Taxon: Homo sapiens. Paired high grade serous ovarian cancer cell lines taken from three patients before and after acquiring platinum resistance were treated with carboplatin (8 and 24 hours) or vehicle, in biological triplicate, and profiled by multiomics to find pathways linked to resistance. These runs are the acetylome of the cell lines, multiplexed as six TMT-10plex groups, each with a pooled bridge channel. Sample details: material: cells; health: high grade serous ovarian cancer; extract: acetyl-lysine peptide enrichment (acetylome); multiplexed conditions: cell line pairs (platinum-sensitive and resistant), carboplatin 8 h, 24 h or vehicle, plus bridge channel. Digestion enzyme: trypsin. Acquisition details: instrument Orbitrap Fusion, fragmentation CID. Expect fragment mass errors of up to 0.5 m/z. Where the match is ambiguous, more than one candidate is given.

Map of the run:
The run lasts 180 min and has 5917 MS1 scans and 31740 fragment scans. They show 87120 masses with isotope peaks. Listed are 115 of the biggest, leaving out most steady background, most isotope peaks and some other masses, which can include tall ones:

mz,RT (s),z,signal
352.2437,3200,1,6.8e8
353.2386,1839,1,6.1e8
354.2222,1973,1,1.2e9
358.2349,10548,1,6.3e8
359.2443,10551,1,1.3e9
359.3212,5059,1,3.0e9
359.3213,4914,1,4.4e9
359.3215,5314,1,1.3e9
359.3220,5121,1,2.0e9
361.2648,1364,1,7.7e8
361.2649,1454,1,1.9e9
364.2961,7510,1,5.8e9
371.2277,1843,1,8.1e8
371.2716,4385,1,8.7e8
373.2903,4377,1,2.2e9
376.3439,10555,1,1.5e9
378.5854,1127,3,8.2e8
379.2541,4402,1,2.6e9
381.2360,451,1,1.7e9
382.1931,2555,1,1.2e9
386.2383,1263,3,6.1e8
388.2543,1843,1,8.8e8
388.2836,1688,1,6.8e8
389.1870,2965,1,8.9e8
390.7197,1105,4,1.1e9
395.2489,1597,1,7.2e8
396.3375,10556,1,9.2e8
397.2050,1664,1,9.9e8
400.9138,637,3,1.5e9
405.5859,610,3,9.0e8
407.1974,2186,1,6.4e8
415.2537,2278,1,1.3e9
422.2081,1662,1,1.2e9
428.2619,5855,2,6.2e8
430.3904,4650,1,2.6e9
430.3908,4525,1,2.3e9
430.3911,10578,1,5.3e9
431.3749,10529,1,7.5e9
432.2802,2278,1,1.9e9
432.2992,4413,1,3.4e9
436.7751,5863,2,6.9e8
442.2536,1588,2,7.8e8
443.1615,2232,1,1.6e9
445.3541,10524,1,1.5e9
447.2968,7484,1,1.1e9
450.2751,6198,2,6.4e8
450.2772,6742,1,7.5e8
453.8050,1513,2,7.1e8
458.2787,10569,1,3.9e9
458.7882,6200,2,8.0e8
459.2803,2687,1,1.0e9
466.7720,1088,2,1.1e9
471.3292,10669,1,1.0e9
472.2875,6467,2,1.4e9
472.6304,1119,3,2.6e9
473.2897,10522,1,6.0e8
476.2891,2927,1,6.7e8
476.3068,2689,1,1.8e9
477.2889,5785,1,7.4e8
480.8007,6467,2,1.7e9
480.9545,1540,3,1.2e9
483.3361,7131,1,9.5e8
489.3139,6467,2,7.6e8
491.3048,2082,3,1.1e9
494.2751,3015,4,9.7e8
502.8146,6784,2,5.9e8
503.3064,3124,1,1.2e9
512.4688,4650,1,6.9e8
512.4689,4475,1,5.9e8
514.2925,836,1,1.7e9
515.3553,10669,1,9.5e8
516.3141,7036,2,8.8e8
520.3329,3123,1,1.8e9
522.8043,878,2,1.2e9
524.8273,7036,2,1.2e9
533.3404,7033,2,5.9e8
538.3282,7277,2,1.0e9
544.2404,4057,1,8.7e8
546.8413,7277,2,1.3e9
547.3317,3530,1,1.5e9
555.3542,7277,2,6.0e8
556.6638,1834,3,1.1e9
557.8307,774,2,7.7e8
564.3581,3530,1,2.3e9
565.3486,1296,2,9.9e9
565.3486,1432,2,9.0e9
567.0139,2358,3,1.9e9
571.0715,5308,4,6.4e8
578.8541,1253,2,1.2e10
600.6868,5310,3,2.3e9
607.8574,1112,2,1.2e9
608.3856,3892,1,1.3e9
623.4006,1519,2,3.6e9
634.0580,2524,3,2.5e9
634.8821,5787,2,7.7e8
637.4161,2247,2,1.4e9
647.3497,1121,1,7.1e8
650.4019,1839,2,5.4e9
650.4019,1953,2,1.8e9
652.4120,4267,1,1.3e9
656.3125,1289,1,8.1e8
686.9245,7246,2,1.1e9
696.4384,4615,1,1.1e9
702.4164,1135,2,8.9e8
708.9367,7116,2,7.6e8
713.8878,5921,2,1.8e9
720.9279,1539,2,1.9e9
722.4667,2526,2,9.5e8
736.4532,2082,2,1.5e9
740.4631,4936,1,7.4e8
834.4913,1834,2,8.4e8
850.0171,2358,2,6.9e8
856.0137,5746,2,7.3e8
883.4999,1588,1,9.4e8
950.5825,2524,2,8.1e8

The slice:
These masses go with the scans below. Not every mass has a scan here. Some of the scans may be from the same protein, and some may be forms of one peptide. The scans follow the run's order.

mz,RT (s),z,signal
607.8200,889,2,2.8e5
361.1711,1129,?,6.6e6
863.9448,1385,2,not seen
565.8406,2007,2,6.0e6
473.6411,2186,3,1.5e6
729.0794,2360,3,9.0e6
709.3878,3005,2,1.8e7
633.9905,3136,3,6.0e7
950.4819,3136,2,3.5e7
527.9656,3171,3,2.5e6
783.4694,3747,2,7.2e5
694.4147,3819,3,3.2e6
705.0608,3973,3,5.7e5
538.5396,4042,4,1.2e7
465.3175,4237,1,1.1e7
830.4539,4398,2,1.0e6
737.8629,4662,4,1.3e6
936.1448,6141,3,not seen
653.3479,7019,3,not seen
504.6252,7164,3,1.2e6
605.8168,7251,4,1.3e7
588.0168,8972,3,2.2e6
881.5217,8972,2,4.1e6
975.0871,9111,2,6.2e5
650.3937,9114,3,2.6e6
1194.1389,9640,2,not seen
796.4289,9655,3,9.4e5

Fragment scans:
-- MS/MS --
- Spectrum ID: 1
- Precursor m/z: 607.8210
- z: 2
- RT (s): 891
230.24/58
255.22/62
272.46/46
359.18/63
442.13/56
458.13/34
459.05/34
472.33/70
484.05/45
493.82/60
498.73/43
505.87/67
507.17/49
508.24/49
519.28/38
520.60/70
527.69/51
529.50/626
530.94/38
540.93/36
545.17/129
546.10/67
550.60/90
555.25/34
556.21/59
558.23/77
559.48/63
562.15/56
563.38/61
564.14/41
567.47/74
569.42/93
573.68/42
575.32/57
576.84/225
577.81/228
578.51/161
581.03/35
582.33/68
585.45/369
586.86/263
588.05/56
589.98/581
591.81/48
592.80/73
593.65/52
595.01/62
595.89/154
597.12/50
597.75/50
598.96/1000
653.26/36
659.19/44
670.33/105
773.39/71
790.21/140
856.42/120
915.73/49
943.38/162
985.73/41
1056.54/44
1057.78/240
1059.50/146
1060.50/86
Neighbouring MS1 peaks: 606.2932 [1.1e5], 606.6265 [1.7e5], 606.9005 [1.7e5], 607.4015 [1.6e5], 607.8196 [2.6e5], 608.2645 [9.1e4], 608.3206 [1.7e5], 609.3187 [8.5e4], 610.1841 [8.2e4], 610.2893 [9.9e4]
Fragment assignments: 359.18 b1, 442.13 y3, 545.17 b3, 556.21 y4, 598.96 p-H2O(2+), 653.26 y5-NH3, 659.19 b4, 670.33 y5, 773.39 b5, 856.42 y7, 943.38 b6
Hits:
1) (tmt)-EGENNK(ac)PR (fair, 75%)
Protein: Chromobox protein homolog 5 (CBX5, P45973), if the peptide is right

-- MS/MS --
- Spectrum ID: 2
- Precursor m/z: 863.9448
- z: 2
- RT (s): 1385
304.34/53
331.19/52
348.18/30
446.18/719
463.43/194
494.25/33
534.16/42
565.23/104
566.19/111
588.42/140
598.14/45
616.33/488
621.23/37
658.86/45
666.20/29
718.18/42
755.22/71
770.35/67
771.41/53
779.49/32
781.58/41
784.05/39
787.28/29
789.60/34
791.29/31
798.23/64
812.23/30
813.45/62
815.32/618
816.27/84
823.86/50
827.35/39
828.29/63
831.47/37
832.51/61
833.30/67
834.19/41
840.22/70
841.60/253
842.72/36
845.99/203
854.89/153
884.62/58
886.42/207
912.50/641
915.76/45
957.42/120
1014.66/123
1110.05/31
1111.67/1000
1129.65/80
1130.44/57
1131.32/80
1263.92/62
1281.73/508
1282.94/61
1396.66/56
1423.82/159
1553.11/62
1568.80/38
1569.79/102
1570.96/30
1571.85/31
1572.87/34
Fragment assignments: 304.34 y2, 331.19 b1, 446.18 b2, 534.16 y4, 588.42 a3, 616.33 b3, 621.23 y5, 718.18 y6, 770.35 b5, 813.45 a6, 815.32 y7, 816.27 y7+i, 841.60 b6, 842.72 b6+i, 854.89 p-H2O(2+), 886.42 y8, 912.50 b7, 957.42 y9, 1014.66 y10, 1111.67 y11, 1281.73 y12, 1396.66 y13, 1423.82 b12
Hits:
1) (tmt)-TDK(ac)PGAAPPSTEER (firm, 99%)
Protein: Mediator of RNA polymerase II transcription subunit 12 (MED12, Q93074)

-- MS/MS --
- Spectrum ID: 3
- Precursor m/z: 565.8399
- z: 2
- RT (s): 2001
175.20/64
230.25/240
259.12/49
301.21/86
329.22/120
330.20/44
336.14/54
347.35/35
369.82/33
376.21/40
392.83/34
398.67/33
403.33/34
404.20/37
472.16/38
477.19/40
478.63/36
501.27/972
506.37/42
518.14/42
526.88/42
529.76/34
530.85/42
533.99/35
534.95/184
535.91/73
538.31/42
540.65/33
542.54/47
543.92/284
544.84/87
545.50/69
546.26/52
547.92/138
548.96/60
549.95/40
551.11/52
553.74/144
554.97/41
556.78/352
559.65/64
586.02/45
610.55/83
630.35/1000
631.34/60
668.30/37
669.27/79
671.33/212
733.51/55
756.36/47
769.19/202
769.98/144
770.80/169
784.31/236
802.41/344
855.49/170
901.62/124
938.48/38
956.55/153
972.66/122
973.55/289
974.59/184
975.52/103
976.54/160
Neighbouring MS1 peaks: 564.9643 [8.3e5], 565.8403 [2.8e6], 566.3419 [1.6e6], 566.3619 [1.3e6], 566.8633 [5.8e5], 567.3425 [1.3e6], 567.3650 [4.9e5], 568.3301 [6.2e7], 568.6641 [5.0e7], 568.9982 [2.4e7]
Fragment assignments: 175.20 y1, 259.12 y2-NH3, 301.21 a1, 329.22 b1, 501.27 b3, 556.78 p-H2O(2+), 630.35 y5, 631.34 y5+i, 671.33 b4, 802.41 y7, 855.49 b6, 938.48 b7-H2O, 956.55 b7
Hits:
1) (tmt)-VGDK(ac)IATR (firm, 99%)
Protein: Transketolase (TKT, P29401) (or a close relative)

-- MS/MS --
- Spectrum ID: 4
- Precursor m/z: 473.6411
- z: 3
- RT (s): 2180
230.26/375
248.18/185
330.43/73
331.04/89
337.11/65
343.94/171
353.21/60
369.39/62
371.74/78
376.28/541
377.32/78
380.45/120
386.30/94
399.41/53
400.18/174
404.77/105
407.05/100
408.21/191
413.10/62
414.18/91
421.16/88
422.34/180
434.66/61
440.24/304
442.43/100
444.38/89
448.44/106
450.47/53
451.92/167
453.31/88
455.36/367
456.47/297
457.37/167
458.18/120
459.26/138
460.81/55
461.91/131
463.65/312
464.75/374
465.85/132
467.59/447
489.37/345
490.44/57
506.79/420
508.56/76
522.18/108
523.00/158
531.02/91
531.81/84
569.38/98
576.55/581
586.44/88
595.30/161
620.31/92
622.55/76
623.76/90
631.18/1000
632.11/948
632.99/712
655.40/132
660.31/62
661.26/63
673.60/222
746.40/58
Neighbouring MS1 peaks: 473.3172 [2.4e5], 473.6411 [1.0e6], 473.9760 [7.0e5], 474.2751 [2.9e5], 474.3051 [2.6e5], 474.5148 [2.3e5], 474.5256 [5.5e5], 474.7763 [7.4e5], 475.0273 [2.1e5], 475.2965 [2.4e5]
Fragment assignments: 376.28 y1, 377.32 y1+i, 386.30 b1, 422.34 b5(2+), 460.81 y6(2+), 489.37 y2, 490.44 y2+i, 569.38 b3-NH3, 576.55 y3, 586.44 b3, 673.60 b4, 746.40 y4
Hits:
1) (tmt)-RISSK(ac)SLK(tmt) (firm, 99%)
Protein: SURP and G-patch domain-containing protein 2 (SUGP2, Q8IX01)

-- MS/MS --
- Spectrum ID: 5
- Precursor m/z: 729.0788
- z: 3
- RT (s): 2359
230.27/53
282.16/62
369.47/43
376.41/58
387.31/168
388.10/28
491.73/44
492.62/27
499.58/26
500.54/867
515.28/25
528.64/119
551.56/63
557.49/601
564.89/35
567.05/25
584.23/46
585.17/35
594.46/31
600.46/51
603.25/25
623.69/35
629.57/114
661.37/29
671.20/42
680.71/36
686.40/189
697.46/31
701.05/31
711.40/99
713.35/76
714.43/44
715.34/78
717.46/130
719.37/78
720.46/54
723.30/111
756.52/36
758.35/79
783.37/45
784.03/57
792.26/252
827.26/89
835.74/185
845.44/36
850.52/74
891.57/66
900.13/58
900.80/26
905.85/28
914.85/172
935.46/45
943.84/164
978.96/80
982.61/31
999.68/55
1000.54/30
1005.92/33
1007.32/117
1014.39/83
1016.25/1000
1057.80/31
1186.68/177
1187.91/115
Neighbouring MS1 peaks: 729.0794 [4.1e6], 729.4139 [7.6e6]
Fragment assignments: 282.16 b2-H2O, 376.41 y1, 387.31 b3 or y4(2+), 500.54 y6(2+), 528.64 y9(3+), 557.49 y10(3+), 564.89 y7(2+), 603.25 b5, 629.57 y12(3+), 686.40 y13(3+), 723.30 p-H2O(3+), 756.52 y4-NH3, 792.26 y9(2+), 827.26 b12(2+) or y10-NH3(2+), 835.74 y10(2+), 900.13 y11(2+), 943.84 y12(2+), 982.61 y6-NH3, 999.68 y6, 1000.54 y6+i, 1186.68 b8
Hits:
1) (ac)-SK(ac)SESPK(tmt)EPEQLRK(tmt) (firm, 99%)
Protein: Heterogeneous nuclear ribonucleoprotein A1 (HNRNPA1, P09651) (or a close relative)

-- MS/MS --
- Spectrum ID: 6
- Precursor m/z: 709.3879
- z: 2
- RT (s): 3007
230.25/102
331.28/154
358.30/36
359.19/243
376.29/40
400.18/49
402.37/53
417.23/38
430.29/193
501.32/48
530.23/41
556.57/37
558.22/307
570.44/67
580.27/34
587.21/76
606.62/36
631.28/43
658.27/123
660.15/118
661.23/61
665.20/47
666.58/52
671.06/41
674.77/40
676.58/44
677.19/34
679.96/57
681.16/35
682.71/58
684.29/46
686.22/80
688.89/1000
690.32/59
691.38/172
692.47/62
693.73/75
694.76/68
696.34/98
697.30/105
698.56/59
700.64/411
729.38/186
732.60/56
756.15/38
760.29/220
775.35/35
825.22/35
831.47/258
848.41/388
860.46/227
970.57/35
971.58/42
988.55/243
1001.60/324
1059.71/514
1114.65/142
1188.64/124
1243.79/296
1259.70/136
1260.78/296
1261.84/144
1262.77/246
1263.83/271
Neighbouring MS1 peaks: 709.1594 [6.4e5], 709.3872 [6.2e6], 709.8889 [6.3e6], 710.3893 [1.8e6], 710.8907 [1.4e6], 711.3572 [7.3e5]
Fragment assignments: 331.28 a1, 359.19 b1, 400.18 y3-NH3, 402.37 a2, 417.23 y3, 430.29 b2, 558.22 b3, 570.44 y4-NH3, 587.21 y4, 658.27 y5, 700.64 p-H2O(2+), 729.38 y6, 760.29 b5, 831.47 b6, 860.46 y7, 970.57 y8-H2O, 971.58 y8-NH3, 988.55 y8, 1001.60 b7, 1059.71 y9, 1114.65 b8, 1243.79 b9
Hits:
1) (tmt)-EAQMAAK(ac)LER (firm, 99%)
Protein: Stathmin (STMN1, P16949)

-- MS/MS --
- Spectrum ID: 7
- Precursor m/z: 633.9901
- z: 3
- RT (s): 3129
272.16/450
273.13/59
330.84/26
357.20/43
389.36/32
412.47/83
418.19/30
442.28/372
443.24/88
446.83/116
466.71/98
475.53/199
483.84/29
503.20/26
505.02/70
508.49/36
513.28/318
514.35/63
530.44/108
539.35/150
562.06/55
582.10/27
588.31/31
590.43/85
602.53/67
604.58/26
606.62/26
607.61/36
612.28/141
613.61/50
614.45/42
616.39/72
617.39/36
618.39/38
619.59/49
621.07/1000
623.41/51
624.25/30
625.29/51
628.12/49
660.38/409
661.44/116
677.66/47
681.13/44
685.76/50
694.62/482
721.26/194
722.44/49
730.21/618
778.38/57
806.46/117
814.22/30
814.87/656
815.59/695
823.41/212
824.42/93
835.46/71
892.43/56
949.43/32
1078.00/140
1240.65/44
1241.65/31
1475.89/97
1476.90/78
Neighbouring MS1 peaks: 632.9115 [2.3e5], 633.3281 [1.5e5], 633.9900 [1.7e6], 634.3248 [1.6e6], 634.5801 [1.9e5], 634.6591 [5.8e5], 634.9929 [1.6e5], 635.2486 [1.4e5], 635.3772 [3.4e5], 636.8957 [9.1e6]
Fragment assignments: 272.16 y2, 330.84 y5(2+), 412.47 y6(2+), 442.28 y3, 446.83 b8(2+), 466.71 b9-H2O(2+) or b9-NH3(2+), 475.53 b9(2+), 505.02 y8(2+), 513.28 y4, 514.35 y4+i, 530.44 b10-H2O(2+), 539.35 b10(2+), 562.06 y10(2+), 590.43 y11(2+), 612.28 b11-H2O(2+) or b11-NH3(2+), 621.07 b11(2+), 660.38 y5, 661.44 y5+i, 694.62 b12(2+), 721.26 b5 or b13-H2O(2+), 730.21 b13(2+), 778.38 b6, 806.46 y6-NH3 or b14-NH3(2+), 814.87 b14(2+), 823.41 y6, 824.42 y6+i, 835.46 b7, 892.43 b8, 949.43 b9, 1240.65 b11, 1241.65 b11+i
Hits:
1) (tmt)-SSGPYGGGGQYFAK(ac)PR (firm, 99%)
Protein: Heterogeneous nuclear ribonucleoprotein A1 (HNRNPA1, P09651)

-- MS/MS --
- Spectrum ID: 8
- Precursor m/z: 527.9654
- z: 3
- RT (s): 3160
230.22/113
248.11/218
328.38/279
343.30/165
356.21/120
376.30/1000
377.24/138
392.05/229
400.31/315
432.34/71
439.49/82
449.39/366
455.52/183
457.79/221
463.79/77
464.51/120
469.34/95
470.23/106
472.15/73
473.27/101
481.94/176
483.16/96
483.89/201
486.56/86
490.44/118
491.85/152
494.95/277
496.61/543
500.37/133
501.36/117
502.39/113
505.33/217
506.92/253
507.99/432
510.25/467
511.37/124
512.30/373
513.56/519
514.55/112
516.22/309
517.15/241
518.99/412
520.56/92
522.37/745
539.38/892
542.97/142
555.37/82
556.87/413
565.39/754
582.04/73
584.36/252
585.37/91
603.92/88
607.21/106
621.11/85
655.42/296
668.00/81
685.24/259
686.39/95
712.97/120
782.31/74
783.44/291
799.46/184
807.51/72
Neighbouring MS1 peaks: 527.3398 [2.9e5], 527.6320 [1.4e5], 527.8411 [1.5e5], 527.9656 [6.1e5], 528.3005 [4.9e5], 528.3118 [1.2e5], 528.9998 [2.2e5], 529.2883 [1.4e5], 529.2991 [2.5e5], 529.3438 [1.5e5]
Fragment assignments: 343.30 b3(2+), 376.30 y1, 377.24 y1+i, 400.31 b1, 449.39 y5(2+), 513.56 y6(2+) or b6-H2O(2+), 539.38 y2, 603.92 b7(2+)
Hits:
1) (tmt)-K(ac)REDGWYK(tmt) (tentative, 40%)
Protein: E3 ubiquitin-protein ligase SH3RF3 (SH3RF3, Q8TEJ3), if the peptide is right

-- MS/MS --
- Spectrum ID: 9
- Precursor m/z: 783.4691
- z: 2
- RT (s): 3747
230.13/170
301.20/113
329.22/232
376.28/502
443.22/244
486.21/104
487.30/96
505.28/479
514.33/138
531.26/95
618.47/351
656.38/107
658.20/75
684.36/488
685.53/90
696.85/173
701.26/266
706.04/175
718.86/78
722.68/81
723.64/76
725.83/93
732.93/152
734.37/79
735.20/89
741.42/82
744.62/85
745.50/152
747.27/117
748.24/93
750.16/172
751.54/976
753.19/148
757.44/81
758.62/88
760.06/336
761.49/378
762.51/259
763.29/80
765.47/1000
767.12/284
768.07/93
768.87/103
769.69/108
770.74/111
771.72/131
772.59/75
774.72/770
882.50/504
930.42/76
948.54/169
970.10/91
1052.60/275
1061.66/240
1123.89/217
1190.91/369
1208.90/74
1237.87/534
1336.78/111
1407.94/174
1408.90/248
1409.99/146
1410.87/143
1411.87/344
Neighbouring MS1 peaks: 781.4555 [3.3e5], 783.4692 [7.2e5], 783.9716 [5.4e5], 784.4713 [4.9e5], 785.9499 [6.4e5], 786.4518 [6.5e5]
Fragment assignments: 301.20 a1, 329.22 b1, 376.28 y1, 443.22 b2, 486.21 a3, 505.28 y2, 514.33 b3, 618.47 y3, 656.38 a4, 684.36 b4, 685.53 b4+i, 757.44 a5, 774.72 p-H2O(2+), 882.50 y5, 930.42 b6-H2O, 948.54 b6, 1052.60 y6, 1061.66 b7, 1237.87 y8
Hits:
1) (tmt)-VNAK(ac)TYIEK(tmt) (firm, 99%)
Protein: Nuclear speckle splicing regulatory protein 1 (NSRP1, Q9H0G5)

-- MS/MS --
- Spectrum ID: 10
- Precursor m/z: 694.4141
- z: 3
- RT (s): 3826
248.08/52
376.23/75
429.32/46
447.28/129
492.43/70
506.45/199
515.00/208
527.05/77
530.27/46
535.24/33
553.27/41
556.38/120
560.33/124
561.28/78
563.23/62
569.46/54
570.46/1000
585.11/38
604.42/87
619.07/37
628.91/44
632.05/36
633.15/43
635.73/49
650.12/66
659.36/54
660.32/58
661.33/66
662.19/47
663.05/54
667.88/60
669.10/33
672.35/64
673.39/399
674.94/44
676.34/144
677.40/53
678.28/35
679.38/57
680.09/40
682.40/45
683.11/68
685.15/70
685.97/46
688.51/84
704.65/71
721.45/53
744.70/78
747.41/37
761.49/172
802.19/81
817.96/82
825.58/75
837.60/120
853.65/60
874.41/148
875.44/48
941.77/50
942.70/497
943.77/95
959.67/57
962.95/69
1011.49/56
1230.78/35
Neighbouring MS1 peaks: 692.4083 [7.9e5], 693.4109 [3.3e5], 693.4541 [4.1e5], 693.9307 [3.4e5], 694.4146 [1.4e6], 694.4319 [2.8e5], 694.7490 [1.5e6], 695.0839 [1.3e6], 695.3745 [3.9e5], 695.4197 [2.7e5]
Fragment assignments: 376.23 y1, 447.28 y2, 506.45 b7(2+), 560.33 y3, 570.46 b8(2+), 604.42 y9(2+), 673.39 y4, 676.34 a5, 688.51 p-H2O(3+), 761.49 b12(2+), 817.96 b13(2+) or y13(2+), 853.65 b14(2+), 874.41 b6, 875.44 b6+i, 942.70 y7, 943.77 y7+i, 1011.49 b7
Hits:
1) (tmt)-AFGQAK(ac)HQPTAIIAK(tmt) (firm, 99%)
Protein: Transketolase (TKT, P29401)

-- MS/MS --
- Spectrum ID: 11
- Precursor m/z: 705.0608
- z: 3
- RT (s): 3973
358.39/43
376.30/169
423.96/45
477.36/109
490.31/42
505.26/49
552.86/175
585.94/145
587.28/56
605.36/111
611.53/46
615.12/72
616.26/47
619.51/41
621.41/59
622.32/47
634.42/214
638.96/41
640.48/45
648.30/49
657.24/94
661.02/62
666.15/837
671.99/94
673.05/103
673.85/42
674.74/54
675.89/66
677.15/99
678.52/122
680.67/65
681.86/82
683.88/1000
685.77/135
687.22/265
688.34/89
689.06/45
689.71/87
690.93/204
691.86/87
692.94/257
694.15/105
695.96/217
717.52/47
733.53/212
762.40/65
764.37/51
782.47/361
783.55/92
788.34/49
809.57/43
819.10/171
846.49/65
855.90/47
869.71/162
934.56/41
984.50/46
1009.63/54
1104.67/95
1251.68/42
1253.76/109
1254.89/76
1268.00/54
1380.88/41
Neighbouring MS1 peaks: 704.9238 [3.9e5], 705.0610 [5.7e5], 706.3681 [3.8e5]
Fragment assignments: 376.30 y1, 552.86 y8(2+), 585.94 y13(3+), 634.42 y9(2+) or b8(2+), 681.86 b9-H2O(2+) or y10-H2O(2+), 690.93 y10(2+) or b9(2+), 733.53 y5 or b4, 869.71 b13(2+), 1009.63 b6, 1104.67 y8
Hits:
1) (tmt)-ENFILYEEIGRGSK(tmt) (good, 90%)
Protein: Serine/threonine-protein kinase ULK4 (ULK4, Q96C45)

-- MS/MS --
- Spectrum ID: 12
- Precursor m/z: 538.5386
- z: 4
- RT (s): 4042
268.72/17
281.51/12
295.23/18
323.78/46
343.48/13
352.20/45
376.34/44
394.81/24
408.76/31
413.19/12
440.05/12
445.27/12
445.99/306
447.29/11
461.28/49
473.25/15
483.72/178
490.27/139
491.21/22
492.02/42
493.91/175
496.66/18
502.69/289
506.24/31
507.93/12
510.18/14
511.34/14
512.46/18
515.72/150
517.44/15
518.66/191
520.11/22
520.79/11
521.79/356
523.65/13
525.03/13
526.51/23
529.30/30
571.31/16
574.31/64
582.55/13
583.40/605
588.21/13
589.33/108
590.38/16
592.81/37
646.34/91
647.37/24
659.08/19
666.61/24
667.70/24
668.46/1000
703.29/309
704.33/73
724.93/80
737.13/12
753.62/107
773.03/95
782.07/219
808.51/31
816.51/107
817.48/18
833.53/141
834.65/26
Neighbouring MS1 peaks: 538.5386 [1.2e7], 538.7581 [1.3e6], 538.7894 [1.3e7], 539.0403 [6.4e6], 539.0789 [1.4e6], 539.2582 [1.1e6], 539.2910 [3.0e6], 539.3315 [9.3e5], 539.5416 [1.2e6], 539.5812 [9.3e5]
Fragment assignments: 445.99 y10(3+), 461.28 y7(2+), 483.72 y11(3+), 490.27 b2, 491.21 b2+i, 493.91 b7(2+), 502.69 y12(3+), 518.66 y8(2+), 521.79 y13(3+), 574.31 y9-H2O(2+), 583.40 y9(2+), 589.33 b3, 590.38 b3+i, 646.34 b4, 647.37 b4+i, 668.46 y10(2+), 703.29 b5, 704.33 b5+i, 724.93 y11(2+), 753.62 y12(2+), 773.03 y13-H2O(2+), 782.07 y13(2+), 816.51 b6, 817.48 b6+i
Hits:
1) (tmt)-IFVGGIK(ac)EDTEEHHLR (tentative, 50%)
2) (tmt)-LFVGGIK(ac)EDTEEHHLR (tentative, 50%)
Protein: Heterogeneous nuclear ribonucleoprotein A1 (HNRNPA1, P09651) (or a close relative)

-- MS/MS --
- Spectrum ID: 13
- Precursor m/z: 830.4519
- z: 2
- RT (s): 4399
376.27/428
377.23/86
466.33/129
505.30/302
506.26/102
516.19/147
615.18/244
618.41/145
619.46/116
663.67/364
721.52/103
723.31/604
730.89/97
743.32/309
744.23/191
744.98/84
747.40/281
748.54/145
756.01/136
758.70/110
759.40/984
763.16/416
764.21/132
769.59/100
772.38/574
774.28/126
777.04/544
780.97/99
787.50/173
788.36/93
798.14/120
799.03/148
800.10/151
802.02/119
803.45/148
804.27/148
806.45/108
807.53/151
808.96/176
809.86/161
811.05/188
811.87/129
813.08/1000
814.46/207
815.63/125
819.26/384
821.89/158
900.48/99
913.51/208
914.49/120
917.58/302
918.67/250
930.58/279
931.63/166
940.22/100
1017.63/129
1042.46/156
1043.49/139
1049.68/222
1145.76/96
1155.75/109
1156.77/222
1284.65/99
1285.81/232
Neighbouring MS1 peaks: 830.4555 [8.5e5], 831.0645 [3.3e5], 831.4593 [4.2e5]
Fragment assignments: 376.27 y1, 377.23 y1+i, 505.30 y2, 506.26 y2+i, 516.19 b5, 618.41 y3, 743.32 b7, 744.23 b7+i, 747.40 y4, 748.54 y4+i, 900.48 y5-NH3, 913.51 b8, 914.49 b8+i, 917.58 y5, 1042.46 b9, 1284.65 b11
Hits:
1) (ac)-ASSDIQVK(ac)ELEK(tmt) (firm, 99%)
Protein: Stathmin (STMN1, P16949)

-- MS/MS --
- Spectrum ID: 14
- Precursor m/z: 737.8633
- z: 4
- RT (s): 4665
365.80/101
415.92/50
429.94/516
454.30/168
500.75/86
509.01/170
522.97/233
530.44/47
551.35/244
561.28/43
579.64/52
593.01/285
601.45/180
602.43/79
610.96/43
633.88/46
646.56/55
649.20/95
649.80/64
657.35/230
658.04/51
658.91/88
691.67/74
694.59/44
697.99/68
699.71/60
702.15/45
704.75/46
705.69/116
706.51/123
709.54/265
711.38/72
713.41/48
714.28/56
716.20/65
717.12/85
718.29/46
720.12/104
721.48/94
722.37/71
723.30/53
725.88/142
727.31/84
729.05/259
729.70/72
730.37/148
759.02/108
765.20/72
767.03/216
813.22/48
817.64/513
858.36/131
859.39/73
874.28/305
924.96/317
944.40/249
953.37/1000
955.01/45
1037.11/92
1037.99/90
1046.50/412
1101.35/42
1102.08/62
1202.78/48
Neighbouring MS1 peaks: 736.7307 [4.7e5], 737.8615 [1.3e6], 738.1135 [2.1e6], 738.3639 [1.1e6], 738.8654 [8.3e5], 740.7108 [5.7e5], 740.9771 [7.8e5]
Fragment assignments: 365.80 b4(2+), 429.94 b5(2+), 454.30 b2, 522.97 b6(2+), 530.44 y8(2+), 551.35 b7(2+), 601.45 b3, 602.43 b3+i, 657.35 y5, 709.54 y11(2+), 730.37 b4, 767.03 y12(2+), 817.64 y13(2+), 858.36 b5, 859.39 b5+i, 874.28 y14(2+), 924.96 y15(2+), 953.37 y16(2+), 1037.11 y17-H2O(2+), 1046.50 y17(2+)
Hits:
1) (tmt)-SHFEQWGTLTDC(cam)VVMRDPNTK(ac)R (firm, 99%)
Protein: Heterogeneous nuclear ribonucleoprotein A1 (HNRNPA1, P09651) (or a close relative)

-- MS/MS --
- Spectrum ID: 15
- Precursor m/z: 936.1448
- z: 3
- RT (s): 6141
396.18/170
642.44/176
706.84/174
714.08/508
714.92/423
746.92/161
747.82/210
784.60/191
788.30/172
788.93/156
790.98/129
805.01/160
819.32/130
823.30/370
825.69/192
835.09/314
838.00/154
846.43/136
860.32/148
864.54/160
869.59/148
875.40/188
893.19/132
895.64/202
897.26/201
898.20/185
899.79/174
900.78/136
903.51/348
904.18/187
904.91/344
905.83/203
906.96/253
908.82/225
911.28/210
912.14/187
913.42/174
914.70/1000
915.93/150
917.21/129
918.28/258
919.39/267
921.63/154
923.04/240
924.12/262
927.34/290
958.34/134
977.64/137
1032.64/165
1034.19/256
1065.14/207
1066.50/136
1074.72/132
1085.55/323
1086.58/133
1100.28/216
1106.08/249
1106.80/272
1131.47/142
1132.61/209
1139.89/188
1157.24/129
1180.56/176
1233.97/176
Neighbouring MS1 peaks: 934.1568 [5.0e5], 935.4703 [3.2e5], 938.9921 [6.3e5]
Fragment assignments: -
Hits: unidentified

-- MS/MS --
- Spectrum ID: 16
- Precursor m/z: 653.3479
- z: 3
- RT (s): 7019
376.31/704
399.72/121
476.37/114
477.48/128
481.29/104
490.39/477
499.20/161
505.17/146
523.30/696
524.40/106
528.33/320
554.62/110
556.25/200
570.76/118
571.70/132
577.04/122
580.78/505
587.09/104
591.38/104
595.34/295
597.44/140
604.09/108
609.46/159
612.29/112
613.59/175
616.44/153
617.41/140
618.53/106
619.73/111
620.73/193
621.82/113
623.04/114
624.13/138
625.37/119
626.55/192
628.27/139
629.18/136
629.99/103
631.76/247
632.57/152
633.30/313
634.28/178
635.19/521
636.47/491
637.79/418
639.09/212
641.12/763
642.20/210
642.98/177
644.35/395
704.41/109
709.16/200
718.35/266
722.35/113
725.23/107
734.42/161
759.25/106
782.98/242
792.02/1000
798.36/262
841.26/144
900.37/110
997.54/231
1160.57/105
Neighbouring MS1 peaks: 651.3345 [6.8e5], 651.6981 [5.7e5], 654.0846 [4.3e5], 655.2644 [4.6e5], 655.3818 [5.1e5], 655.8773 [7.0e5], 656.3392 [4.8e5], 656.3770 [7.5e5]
Fragment assignments: 376.31 y1, 399.72 y4(2+), 481.29 y5(2+), 490.39 b7-H2O(2+), 499.20 b7(2+), 523.30 y2, 524.40 y2+i, 580.78 b8(2+), 595.34 b3, 718.35 b10(2+), 792.02 b11(2+), 798.36 y4, 997.54 b7, 1160.57 b8
Hits:
1) (tmt)-AMYPGTFYFQFK(tmt) (firm, 99%)
Protein: DNA dC->dU-editing enzyme APOBEC-3C (APOBEC3C, Q9NRW3)

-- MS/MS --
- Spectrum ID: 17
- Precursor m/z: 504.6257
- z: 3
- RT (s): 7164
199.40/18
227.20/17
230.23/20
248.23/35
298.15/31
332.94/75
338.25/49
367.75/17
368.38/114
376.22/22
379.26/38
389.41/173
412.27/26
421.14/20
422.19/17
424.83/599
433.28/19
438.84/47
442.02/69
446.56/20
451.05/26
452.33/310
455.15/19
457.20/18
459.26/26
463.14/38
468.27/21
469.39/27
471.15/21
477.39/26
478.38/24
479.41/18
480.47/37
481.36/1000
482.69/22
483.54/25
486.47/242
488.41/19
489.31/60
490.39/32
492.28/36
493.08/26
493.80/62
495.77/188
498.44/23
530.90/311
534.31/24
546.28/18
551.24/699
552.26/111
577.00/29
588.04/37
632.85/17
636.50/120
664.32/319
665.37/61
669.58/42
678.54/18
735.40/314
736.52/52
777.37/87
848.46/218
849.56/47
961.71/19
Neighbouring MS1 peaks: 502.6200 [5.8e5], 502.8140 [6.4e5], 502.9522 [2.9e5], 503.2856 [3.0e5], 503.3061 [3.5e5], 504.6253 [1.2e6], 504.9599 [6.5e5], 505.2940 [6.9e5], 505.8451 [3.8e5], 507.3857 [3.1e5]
Fragment assignments: 338.25 y2, 368.38 b5(2+), 389.41 y6(2+), 424.83 b6(2+), 438.84 y7(2+), 452.33 y3, 481.36 b7(2+), 530.90 b8(2+), 534.31 y4-NH3, 551.24 y4, 552.26 y4+i, 588.04 b9(2+), 636.50 b4, 664.32 y5, 665.37 y5+i, 669.58 b10(2+), 735.40 b5, 736.52 b5+i, 777.37 y6, 848.46 b6, 849.56 b6+i
Hits:
1) (tmt)-MGFAVLLVNYR (firm, 99%)
Protein: Acylamino-acid-releasing enzyme (APEH, P13798)

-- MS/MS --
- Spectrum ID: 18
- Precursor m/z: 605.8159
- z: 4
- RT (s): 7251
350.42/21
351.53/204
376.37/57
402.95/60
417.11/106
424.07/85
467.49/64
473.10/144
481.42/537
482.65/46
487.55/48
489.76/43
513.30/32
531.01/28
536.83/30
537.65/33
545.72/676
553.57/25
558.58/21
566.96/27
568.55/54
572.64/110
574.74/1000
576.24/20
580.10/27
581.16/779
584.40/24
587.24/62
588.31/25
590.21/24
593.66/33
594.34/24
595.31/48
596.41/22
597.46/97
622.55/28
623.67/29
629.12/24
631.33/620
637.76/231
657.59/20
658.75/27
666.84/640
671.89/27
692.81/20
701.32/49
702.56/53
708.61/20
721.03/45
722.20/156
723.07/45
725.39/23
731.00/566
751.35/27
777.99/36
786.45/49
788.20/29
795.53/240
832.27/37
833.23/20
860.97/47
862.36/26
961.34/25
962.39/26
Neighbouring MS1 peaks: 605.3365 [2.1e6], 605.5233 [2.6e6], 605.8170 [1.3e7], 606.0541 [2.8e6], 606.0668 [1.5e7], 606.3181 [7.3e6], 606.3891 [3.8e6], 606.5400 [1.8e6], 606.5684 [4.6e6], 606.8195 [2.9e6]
Fragment assignments: 351.53 b4(2+), 376.37 y1, 417.11 b5(2+), 424.07 b2, 481.42 b6(2+), 513.30 y2, 545.72 y6(2+) or b7(2+), 581.16 b8(2+), 587.24 b3, 588.31 b3+i, 631.33 y8(2+), 637.76 b9(2+), 666.84 y9(2+), 701.32 b4, 722.20 b11-H2O(2+) or y10-NH3(2+), 832.27 b5, 833.23 b5+i, 961.34 b6
Hits:
1) (tmt)-HGYNMEQALGMLFWHK(tmt) (firm, 99%)
Protein: REST corepressor 1 (RCOR1, Q9UKL0)

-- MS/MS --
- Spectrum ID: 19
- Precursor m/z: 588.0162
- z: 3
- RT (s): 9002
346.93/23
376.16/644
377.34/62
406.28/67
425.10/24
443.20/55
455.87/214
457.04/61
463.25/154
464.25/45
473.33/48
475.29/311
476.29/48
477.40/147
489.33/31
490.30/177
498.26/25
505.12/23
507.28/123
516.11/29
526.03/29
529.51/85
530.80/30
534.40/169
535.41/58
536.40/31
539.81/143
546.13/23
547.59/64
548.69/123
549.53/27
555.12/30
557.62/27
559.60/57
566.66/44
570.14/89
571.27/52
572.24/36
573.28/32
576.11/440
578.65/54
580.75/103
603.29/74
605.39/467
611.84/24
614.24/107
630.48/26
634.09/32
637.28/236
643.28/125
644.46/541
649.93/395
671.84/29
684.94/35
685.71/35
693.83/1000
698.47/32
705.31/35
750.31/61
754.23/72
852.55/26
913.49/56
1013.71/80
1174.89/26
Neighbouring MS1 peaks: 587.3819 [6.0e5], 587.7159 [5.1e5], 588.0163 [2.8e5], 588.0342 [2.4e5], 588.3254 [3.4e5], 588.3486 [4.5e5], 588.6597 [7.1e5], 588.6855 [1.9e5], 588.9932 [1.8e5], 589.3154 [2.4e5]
Fragment assignments: 376.16 y1, 377.34 y1+i, 475.29 y2, 476.29 y2+i, 490.30 b2, 507.28 y6(2+), 530.80 b6(2+), 580.75 y7(2+), 603.29 b3, 637.28 y8(2+), 644.46 b8(2+), 693.83 b9(2+), 750.31 b4, 913.49 b5
Hits:
1) (tmt)-PYLFYFNIVK(tmt) (firm, 99%)
Protein: Choline transporter-like protein 2 (SLC44A2, Q8IWA5)

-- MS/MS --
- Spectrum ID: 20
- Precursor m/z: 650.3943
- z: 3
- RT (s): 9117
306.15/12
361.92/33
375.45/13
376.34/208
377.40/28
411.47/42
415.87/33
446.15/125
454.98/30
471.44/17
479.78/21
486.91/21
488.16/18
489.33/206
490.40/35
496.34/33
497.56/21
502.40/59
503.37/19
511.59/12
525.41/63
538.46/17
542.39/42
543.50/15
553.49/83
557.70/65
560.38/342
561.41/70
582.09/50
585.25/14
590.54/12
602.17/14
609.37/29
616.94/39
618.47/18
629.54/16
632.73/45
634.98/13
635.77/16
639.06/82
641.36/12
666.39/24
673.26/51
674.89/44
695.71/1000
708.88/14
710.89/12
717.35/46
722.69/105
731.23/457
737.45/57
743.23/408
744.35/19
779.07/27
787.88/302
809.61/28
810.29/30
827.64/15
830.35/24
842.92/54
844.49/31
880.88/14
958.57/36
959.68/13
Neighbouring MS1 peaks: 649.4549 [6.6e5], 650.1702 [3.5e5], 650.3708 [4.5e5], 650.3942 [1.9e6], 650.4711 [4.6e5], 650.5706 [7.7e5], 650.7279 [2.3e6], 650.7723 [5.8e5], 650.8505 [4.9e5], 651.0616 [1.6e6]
Fragment assignments: 376.34 y1, 377.40 y1+i, 479.78 b7(2+), 489.33 y2, 490.40 y2+i, 496.34 y7(2+), 542.39 y3-H2O, 543.50 y3-H2O+i, 553.49 b8(2+), 560.38 y3, 561.41 y3+i, 616.94 y9(2+), 639.06 b10(2+), 666.39 y10(2+), 695.71 b11(2+), 717.35 b5, 731.23 b12(2+), 787.88 b13(2+), 830.35 b6, 844.49 y6, 958.57 b7, 959.68 b7+i
Hits:
1) (tmt)-MVSAVLQFGNIALK(tmt) (firm, 99%)
Protein: Myosin-14 (MYH14, Q7Z406)

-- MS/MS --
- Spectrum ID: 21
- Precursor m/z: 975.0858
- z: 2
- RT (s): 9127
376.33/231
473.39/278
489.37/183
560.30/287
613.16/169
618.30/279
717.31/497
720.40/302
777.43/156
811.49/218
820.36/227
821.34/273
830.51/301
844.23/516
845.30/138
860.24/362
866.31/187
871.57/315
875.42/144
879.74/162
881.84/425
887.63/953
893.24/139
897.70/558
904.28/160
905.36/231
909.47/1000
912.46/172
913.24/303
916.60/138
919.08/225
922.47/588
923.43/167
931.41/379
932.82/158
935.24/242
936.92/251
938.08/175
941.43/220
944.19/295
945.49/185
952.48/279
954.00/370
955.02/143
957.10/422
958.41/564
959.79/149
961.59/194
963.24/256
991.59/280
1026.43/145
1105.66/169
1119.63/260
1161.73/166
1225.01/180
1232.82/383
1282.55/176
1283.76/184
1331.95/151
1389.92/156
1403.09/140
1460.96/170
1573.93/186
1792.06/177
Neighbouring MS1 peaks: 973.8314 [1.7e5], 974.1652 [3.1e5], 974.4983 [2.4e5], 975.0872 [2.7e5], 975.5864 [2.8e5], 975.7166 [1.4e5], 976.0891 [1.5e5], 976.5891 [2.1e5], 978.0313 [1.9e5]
Same neutral mass as scan 20, at another charge and at about the same time. Recurring here: that scan's b5, b6, b7, y1, y2, y3 and y6.
Fragment assignments: 376.33 y1, 489.37 y2, 560.30 y3, 618.30 b4, 717.31 b5, 830.51 b6, 844.23 y6, 845.30 y6+i, 941.43 b7-NH3, 958.41 b7, 991.59 y7, 1105.66 b8, 1119.63 y8, 1232.82 y9, 1331.95 y10, 1389.92 b11, 1460.96 b12, 1573.93 b13
Hits:
1) (tmt)-MVSAVLQFGNIALK(tmt) (firm, 99%)
Protein: Myosin-14 (MYH14, Q7Z406)

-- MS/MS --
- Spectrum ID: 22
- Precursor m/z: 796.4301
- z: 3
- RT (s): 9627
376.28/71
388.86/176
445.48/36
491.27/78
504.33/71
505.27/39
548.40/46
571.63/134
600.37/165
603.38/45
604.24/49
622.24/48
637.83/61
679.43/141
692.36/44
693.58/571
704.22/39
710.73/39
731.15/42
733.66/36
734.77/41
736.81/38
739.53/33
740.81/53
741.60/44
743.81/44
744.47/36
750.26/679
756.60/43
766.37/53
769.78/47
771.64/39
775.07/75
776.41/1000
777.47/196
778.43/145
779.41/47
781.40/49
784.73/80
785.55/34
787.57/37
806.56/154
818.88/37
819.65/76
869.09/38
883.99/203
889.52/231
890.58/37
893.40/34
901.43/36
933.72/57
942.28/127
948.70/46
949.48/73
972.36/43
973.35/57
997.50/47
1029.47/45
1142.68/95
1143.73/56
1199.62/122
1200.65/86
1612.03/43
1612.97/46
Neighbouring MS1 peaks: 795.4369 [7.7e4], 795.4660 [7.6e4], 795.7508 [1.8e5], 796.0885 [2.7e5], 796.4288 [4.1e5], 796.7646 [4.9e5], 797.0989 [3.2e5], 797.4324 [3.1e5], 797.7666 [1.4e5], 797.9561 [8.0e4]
Fragment assignments: 376.28 y1, 388.86 y5(2+), 491.27 y2, 571.63 b8(2+), 600.37 b9(2+), 604.24 y3-H2O, 622.24 y3, 679.43 y4, 692.36 b4-H2O, 693.58 b10(2+), 750.26 b11(2+), 776.41 y5, 777.47 y5+i, 806.56 b12(2+), 889.52 y6, 890.58 y6+i, 972.36 b6, 997.50 b16-H2O(2+), 1029.47 b7, 1142.68 b8, 1143.73 b8+i, 1199.62 b9, 1200.65 b9+i
Hits:
1) (tmt)-TYDTYVGIGWLIPGMDK(tmt) (firm, 99%)
Protein: Peptidyl-prolyl cis-trans isomerase FKBP9 (FKBP9, O95302)

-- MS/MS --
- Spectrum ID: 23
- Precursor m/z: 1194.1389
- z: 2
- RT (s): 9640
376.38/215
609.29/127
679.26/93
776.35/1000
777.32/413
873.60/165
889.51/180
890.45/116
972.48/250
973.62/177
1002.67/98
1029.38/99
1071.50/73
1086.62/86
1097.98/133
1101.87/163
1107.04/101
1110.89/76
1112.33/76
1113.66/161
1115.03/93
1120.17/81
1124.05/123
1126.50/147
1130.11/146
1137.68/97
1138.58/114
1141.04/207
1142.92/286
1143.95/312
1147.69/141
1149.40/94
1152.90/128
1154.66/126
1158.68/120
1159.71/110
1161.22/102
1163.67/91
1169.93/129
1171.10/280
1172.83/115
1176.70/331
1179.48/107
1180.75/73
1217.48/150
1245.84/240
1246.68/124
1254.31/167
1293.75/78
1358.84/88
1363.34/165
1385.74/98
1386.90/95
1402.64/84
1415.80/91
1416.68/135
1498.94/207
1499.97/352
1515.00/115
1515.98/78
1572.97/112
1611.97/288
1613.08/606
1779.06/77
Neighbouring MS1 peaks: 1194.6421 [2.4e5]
The same neutral mass as scan 22, in a different charge state and at about the same time. Shared peaks include scan 22's b6, y1, y4, y5 and y6.
Fragment assignments: 376.38 y1, 609.29 b3, 679.26 y4, 776.35 y5, 777.32 y5+i, 873.60 b5, 889.51 y6, 890.45 y6+i, 972.48 b6, 973.62 b6+i, 1002.67 y7, 1029.38 y16(2+) or b7, 1245.84 y9, 1246.68 y9+i, 1358.84 y10, 1385.74 b10, 1386.90 b10+i, 1415.80 y11, 1498.94 b11, 1515.00 y12, 1515.98 y12+i, 1611.97 b12, 1779.06 y14
Hits:
1) (tmt)-TYDTYVGIGWLIPGMDK(tmt) (firm, 99%)
Protein: Peptidyl-prolyl cis-trans isomerase FKBP9 (FKBP9, O95302)

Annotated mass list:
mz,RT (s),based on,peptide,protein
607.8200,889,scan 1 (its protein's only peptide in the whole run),(tmt)-EGENNK(ac)PR (uncertain),"CBX5, if the peptide is right (rests on one peptide)"
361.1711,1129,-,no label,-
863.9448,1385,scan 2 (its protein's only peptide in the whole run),(tmt)-TDK(ac)PGAAPPSTEER,MED12 (rests on one peptide)
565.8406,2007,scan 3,(tmt)-VGDK(ac)IATR,TKT (or a close relative)
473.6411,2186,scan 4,(tmt)-RISSK(ac)SLK(tmt),SUGP2
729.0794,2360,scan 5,(ac)-SK(ac)SESPK(tmt)EPEQLRK(tmt),HNRNPA1 (or a close relative)
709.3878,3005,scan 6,(tmt)-EAQMAAK(ac)LER,STMN1
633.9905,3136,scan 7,(tmt)-SSGPYGGGGQYFAK(ac)PR,HNRNPA1
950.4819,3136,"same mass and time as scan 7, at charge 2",(tmt)-SSGPYGGGGQYFAK(ac)PR,HNRNPA1
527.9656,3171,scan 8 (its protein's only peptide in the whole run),(tmt)-K(ac)REDGWYK(tmt) (only a guess),"SH3RF3, if the peptide is right (rests on one peptide)"
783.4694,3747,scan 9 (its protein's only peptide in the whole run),(tmt)-VNAK(ac)TYIEK(tmt),NSRP1 (rests on one peptide)
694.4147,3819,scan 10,(tmt)-AFGQAK(ac)HQPTAIIAK(tmt),TKT
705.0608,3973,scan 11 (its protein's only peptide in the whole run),(tmt)-ENFILYEEIGRGSK(tmt),ULK4 (rests on one peptide)
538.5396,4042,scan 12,(tmt)-IFVGGIK(ac)EDTEEHHLR (I or L uncertain),HNRNPA1 (or a close relative)
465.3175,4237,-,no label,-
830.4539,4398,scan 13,(ac)-ASSDIQVK(ac)ELEK(tmt),STMN1
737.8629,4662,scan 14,(tmt)-SHFEQWGTLTDC(cam)VVMRDPNTK(ac)R,HNRNPA1 (or a close relative)
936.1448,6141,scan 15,no label,-
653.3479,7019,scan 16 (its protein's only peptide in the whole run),(tmt)-AMYPGTFYFQFK(tmt),APOBEC3C (rests on one peptide)
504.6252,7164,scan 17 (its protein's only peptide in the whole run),(tmt)-MGFAVLLVNYR,APEH (rests on one peptide)
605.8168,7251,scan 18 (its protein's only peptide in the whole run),(tmt)-HGYNMEQALGMLFWHK(tmt),RCOR1 (rests on one peptide)
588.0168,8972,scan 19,(tmt)-PYLFYFNIVK(tmt),SLC44A2
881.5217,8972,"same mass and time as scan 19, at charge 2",(tmt)-PYLFYFNIVK(tmt),SLC44A2
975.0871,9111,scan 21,(tmt)-MVSAVLQFGNIALK(tmt),MYH14
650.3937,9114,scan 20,(tmt)-MVSAVLQFGNIALK(tmt),MYH14
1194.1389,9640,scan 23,(tmt)-TYDTYVGIGWLIPGMDK(tmt),FKBP9
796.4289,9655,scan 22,(tmt)-TYDTYVGIGWLIPGMDK(tmt),FKBP9

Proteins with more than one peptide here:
- Scans 3 and 10: 2 peptides of Transketolase (TKT, P29401). These scans cover residues 227-241 and 311-318 of its 623 residues. 1 of the peptides could also come from a close relative.
- Scans 5, 7, 12 and 14: 4 peptides of Heterogeneous nuclear ribonucleoprotein A1 (HNRNPA1, P09651). These scans cover residues 2-15, 32-53, 107-122 and 337-352 of its 372 residues. 3 of the peptides could also come from a close relative.
- Scans 6 and 13: 2 peptides of Stathmin (STMN1, P16949). These scans cover residues 2-13 and 113-122 of its 149 residues.